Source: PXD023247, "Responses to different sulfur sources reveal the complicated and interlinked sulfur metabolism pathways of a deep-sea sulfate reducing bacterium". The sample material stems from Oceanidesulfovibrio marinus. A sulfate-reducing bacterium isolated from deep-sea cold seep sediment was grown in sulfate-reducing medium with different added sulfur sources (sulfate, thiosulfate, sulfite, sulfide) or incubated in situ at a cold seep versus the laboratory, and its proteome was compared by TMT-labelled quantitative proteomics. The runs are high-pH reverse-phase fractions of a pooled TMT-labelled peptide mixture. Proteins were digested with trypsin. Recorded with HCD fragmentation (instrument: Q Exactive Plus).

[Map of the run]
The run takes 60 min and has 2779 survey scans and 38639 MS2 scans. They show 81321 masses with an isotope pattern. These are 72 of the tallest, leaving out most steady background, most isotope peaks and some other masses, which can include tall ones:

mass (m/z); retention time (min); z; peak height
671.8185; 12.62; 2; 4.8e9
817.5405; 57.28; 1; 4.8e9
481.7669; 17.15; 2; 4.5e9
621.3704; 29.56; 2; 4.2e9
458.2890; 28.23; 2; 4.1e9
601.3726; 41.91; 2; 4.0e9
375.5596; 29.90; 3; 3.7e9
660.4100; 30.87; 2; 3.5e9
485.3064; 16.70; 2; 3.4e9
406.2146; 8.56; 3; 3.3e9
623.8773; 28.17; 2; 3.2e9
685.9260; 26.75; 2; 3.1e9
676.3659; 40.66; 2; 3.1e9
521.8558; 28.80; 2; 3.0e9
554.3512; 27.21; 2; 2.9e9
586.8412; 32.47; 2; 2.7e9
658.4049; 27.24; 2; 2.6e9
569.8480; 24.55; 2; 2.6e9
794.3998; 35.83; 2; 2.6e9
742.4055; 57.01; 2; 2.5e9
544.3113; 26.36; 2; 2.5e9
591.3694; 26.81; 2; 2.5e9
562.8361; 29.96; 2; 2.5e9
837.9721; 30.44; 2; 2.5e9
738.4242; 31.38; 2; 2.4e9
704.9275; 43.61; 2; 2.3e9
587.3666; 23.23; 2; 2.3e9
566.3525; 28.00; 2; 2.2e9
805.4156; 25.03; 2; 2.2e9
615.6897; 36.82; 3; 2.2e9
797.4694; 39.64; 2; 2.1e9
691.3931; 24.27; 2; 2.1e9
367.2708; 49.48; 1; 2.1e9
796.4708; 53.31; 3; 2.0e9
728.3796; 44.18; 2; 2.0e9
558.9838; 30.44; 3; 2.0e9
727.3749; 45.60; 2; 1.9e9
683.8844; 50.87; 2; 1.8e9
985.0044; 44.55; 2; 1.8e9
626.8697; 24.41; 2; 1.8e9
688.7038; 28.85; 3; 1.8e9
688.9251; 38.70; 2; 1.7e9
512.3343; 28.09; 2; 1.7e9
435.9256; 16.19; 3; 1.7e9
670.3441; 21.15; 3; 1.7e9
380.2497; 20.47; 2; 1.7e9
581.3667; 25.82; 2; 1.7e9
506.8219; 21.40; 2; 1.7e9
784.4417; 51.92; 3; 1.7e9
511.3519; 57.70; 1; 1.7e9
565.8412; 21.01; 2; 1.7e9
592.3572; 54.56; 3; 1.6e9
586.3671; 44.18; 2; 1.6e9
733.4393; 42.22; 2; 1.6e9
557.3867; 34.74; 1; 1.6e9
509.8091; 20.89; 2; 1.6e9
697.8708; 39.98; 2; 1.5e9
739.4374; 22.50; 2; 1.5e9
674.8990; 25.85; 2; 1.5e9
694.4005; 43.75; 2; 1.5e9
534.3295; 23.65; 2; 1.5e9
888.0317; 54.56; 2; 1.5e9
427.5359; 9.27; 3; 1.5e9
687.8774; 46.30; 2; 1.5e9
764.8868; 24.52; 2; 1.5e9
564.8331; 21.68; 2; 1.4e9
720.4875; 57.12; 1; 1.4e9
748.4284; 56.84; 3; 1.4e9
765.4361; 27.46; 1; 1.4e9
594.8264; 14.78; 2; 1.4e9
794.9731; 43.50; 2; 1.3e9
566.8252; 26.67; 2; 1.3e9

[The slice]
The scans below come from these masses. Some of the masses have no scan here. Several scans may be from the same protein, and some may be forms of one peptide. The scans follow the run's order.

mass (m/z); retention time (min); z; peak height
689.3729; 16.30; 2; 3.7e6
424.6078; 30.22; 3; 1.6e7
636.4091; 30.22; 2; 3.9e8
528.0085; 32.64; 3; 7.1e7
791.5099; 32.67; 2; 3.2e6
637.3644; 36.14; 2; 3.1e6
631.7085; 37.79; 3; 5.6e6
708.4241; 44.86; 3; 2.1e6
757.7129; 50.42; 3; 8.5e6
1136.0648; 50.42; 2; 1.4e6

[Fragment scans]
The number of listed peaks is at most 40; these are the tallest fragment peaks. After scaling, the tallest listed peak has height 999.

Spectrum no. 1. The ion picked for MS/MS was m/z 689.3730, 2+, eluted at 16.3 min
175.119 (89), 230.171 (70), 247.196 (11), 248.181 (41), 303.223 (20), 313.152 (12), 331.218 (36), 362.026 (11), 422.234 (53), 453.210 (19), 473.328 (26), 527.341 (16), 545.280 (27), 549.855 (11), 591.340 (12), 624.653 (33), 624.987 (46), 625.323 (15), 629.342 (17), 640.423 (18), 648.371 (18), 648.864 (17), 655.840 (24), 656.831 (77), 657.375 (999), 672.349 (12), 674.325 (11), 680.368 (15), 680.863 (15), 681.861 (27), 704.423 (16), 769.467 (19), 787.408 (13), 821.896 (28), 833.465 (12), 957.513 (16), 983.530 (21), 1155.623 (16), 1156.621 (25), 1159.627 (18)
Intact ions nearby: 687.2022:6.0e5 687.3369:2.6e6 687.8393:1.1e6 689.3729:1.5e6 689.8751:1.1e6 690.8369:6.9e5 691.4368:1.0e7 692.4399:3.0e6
Match: [TMT6plex]-TM[Oxidation]IIEQNQR [fairly high]
Ions assigned:
175.119 → y1
230.171 → intact tag
303.223 → a1
331.218 → b1
527.341 → b3-CH4SO
545.280 → y4
591.340 → b3
640.423 → b4-CH4SO
657.375 → parent-CH4SO++
674.325 → y5
680.368 → parent-H2O++
680.863 → parent-NH3++
704.423 → b4
769.467 → b5-CH4SO
787.408 → y6
833.465 → b5
983.530 → y8-CH4SO

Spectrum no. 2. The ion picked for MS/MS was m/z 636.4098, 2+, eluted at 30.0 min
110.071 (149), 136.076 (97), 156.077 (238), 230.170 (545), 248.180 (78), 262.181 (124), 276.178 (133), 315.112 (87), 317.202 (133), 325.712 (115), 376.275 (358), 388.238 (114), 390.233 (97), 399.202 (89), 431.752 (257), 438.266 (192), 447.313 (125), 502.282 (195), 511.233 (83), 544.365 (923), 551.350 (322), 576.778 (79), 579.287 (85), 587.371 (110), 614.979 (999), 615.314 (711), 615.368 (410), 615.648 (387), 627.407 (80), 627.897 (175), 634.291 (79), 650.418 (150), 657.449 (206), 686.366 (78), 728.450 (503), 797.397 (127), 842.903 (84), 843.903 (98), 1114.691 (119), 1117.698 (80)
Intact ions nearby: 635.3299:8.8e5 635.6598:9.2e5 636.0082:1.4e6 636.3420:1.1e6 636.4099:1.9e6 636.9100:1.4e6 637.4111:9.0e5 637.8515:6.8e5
Match: [TMT6plex]-SANIIPAK[TMT6plex] [high]
Ions assigned:
230.170 → intact tag
317.202 → b1
376.275 → y1
388.238 → b2
447.313 → y2
502.282 → b3
544.365 → y3
587.371 → a4
615.368 → b4
627.407 → parent-H2O++
627.897 → parent-NH3++
657.449 → y4
728.450 → b5

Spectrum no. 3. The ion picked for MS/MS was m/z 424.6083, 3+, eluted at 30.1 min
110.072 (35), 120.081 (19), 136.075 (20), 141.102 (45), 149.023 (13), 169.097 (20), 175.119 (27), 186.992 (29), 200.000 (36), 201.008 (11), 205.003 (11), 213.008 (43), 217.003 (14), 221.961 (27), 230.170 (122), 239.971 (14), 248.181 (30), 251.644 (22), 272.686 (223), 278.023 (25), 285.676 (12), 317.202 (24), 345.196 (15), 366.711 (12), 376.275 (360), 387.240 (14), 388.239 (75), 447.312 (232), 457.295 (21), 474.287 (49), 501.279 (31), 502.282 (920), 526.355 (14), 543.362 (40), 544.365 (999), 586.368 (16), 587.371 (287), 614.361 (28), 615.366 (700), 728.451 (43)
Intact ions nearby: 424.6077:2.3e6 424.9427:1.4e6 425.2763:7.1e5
The same neutral mass as scan 2, at another charge and at about the same time. Recurring here: that scan's b1, b2, b3, b4, b5, y1, y2 and y3.
Match: [TMT6plex]-SANIIPAK[TMT6plex] [high]
Ions assigned:
141.102 → PA-CO internal
169.097 → PA internal
230.170 → intact tag
272.686 → y3++
317.202 → b1
376.275 → y1
388.239 → b2
447.312 → y2
474.287 → a3
502.282 → b3
526.355 → y3-H2O
544.365 → y3
587.371 → a4
615.366 → b4
728.451 → b5

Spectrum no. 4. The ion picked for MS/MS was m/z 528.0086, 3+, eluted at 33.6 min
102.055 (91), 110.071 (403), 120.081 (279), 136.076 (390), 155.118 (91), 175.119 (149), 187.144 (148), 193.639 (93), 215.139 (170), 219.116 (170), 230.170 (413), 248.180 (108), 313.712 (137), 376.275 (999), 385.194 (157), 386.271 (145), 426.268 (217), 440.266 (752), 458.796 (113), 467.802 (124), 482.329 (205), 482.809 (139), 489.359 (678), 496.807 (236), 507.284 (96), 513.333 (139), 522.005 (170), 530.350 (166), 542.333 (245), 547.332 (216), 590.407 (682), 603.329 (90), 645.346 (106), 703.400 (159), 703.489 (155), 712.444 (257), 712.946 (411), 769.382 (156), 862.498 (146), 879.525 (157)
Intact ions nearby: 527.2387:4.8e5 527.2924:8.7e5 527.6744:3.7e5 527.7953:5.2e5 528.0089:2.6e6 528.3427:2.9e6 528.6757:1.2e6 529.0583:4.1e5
Match: [TMT6plex]-RLPPGEITLK[TMT6plex] [high]
Ions assigned:
102.055 → immonium E
187.144 → IT-CO internal
193.639 → b1++
215.139 → IT internal
230.170 → intact tag
376.275 → y1
386.271 → b1
440.266 → b6++
482.329 → b2-NH3
489.359 → y2
496.807 → b7++
522.005 → parent-H2O+++
542.333 → y8++
547.332 → b8++
590.407 → y3
703.489 → y4
862.498 → b6-NH3
879.525 → b6

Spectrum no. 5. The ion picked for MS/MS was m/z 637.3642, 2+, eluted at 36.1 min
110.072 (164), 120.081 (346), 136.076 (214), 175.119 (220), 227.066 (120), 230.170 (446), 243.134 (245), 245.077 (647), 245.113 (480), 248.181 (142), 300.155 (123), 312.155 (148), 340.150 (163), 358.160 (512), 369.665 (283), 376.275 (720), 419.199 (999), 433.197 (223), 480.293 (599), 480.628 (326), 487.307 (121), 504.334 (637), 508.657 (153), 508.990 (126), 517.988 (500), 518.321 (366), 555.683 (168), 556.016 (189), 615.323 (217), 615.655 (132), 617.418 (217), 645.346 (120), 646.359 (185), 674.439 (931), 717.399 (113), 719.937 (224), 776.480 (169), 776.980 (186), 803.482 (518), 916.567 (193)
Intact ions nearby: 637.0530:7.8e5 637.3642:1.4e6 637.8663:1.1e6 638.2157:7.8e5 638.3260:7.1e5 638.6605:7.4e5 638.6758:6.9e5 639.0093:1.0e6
Match: EDILEGLQK[TMT6plex] [high]
Ions assigned:
227.066 → b2-H2O
230.170 → intact tag
245.077 → b2
300.155 → LEG internal
340.150 → b3-H2O
358.160 → b3
376.275 → y1
487.307 → y2-NH3
504.334 → y2
617.418 → y3
674.439 → y4
803.482 → y5
916.567 → y6

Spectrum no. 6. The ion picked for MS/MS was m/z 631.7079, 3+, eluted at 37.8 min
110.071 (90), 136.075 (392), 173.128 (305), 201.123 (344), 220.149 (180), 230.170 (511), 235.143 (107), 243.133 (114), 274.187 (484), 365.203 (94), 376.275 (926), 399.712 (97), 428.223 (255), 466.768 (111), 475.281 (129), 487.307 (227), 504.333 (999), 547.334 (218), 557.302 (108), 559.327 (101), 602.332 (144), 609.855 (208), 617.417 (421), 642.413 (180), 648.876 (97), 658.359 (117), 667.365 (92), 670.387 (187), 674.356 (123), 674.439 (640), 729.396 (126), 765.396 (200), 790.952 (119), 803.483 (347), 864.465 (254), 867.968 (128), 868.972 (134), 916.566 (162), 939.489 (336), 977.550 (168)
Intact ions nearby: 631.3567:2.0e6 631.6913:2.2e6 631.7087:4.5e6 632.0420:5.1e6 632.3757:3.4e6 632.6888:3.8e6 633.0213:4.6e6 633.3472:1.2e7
Relative to scan 5, this peptide measures about 619.39 Da heavier. The peaks in common include scan 5's y1, y2, y3, y4, y5 and y6. Shifted by that mass: that scan's b2 to 864.465 (b5 here), b3 to 977.550 (b6 here).
Match: VYK[TMT6plex]EDILEGLQK[TMT6plex] [high]
Ions assigned:
136.075 → immonium Y
230.170 → intact tag
235.143 → a2
243.133 → LE internal
376.275 → y1
487.307 → y2-NH3
504.333 → y2
602.332 → K[TMT6plex]ED internal
617.417 → y3
674.439 → y4
765.396 → YK[TMT6plex]ED internal
803.483 → y5
864.465 → b5
916.566 → y6
977.550 → b6

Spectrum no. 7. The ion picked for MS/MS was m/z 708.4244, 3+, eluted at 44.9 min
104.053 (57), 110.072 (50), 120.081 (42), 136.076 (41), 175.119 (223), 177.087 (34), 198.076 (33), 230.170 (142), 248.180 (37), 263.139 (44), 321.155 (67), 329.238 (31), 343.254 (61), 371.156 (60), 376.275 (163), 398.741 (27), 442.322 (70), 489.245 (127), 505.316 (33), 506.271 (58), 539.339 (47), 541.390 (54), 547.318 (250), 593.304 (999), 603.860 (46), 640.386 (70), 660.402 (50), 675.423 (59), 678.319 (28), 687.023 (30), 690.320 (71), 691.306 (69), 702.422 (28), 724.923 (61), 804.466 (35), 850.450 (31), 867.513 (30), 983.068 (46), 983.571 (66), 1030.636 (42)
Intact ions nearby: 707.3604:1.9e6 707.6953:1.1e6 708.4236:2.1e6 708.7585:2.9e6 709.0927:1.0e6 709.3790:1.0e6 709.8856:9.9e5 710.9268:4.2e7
Match: [TMT6plex]-VYK[TMT6plex]EDILEGLQ[Deamidated]K[TMT6plex] [high]
Ions assigned:
136.076 → immonium Y
230.170 → intact tag
329.238 → b1
376.275 → y1
505.316 → y2
547.318 → b5++
603.860 → b6++
660.402 → b7++
675.423 → y4
702.422 → parent-H2O+++
724.923 → b8++
804.466 → y5
1030.636 → y7

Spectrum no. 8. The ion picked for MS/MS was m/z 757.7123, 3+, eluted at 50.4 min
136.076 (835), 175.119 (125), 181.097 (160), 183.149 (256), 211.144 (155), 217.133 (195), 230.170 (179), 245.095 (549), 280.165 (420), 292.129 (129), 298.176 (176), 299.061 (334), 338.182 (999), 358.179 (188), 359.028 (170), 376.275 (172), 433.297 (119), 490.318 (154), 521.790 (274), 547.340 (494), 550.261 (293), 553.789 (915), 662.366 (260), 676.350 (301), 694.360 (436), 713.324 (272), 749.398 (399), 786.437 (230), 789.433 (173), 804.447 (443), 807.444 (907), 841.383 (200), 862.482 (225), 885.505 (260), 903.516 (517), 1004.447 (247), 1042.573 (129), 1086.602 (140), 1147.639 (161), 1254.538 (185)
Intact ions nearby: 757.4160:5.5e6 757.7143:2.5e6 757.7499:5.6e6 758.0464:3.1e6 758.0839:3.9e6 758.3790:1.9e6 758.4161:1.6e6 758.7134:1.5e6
Match: [TMT6plex]-ETFSLPLSYYQYPDYR [high]
Ions assigned:
136.076 → immonium Y
175.119 → y1
183.149 → LP-CO internal
211.144 → LP internal
230.170 → intact tag
280.165 → SLP-H2O internal
292.129 → YQ internal
298.176 → SLP internal
338.182 → y2
550.261 → y4
676.350 → b4-H2O
694.360 → b4
713.324 → y5
789.433 → b5-H2O
807.444 → b5
841.383 → y6
1004.447 → y7
1086.602 → b8-H2O
1254.538 → y9

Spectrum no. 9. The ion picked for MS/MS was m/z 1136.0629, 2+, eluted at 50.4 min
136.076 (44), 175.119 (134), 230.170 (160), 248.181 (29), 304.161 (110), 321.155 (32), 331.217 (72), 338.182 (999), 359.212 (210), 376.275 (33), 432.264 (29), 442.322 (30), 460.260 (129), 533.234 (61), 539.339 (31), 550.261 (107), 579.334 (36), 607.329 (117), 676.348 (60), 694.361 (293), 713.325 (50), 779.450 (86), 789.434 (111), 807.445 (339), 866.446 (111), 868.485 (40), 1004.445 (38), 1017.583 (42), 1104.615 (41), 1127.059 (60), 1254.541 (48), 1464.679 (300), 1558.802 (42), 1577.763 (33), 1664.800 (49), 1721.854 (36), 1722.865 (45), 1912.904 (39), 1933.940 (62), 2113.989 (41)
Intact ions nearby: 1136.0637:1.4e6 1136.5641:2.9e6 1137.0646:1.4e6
Same neutral mass as scan 8, at another charge and at about the same time. Recurring here: scan 8's b4, b5, y1, y2, y4, y5, y7 and y9.
Match: [TMT6plex]-ETFSLPLSYYQYPDYR [high]
Ions assigned:
136.076 → immonium Y
175.119 → y1
230.170 → intact tag
321.155 → y2-NH3
331.217 → a1
338.182 → y2
359.212 → b1
432.264 → a2
460.260 → b2
533.234 → y4-NH3
550.261 → y4
579.334 → a3
607.329 → b3
676.348 → b4-H2O
694.361 → b4
713.325 → y5
779.450 → a5
789.434 → b5-H2O
807.445 → b5
1004.445 → y7
1017.583 → b7
1104.615 → b8
1127.059 → parent-H2O++
1254.541 → y9
1464.679 → y11
1558.802 → b11
1577.763 → y12
1664.800 → y13
1721.854 → b12
1722.865 → b12 isotope
1912.904 → y15
1933.940 → b14

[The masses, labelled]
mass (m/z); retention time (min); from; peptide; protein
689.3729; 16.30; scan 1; [TMT6plex]-TM[Oxidation]IIEQNQR; Beta sliding clamp (A0A6P1ZNG6)
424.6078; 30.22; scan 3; [TMT6plex]-SANIIPAK[TMT6plex]; Beta sliding clamp (A0A6P1ZNG6)
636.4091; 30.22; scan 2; [TMT6plex]-SANIIPAK[TMT6plex]; Beta sliding clamp (A0A6P1ZNG6)
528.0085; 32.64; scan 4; [TMT6plex]-RLPPGEITLK[TMT6plex]; Beta sliding clamp (A0A6P1ZNG6)
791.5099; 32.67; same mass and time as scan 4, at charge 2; [TMT6plex]-RLPPGEITLK[TMT6plex]; Beta sliding clamp (A0A6P1ZNG6)
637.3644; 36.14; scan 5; EDILEGLQK[TMT6plex]; Beta sliding clamp (A0A6P1ZNG6)
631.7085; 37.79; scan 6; VYK[TMT6plex]EDILEGLQK[TMT6plex]; Beta sliding clamp (A0A6P1ZNG6)
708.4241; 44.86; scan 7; [TMT6plex]-VYK[TMT6plex]EDILEGLQ[Deamidated]K[TMT6plex]; Beta sliding clamp (A0A6P1ZNG6)
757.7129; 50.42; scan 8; [TMT6plex]-ETFSLPLSYYQYPDYR; Beta sliding clamp (A0A6P1ZNG6)
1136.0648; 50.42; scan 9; [TMT6plex]-ETFSLPLSYYQYPDYR; Beta sliding clamp (A0A6P1ZNG6)

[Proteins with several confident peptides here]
- Scans 1, 2, 3, 4, 5, 6, 7, 8 and 9: 6 peptides of Beta sliding clamp (DQK91_03980, A0A6P1ZNG6). These scans cover residues 5-24, 80-89, 96-104 and 238-253 of its 388 residues.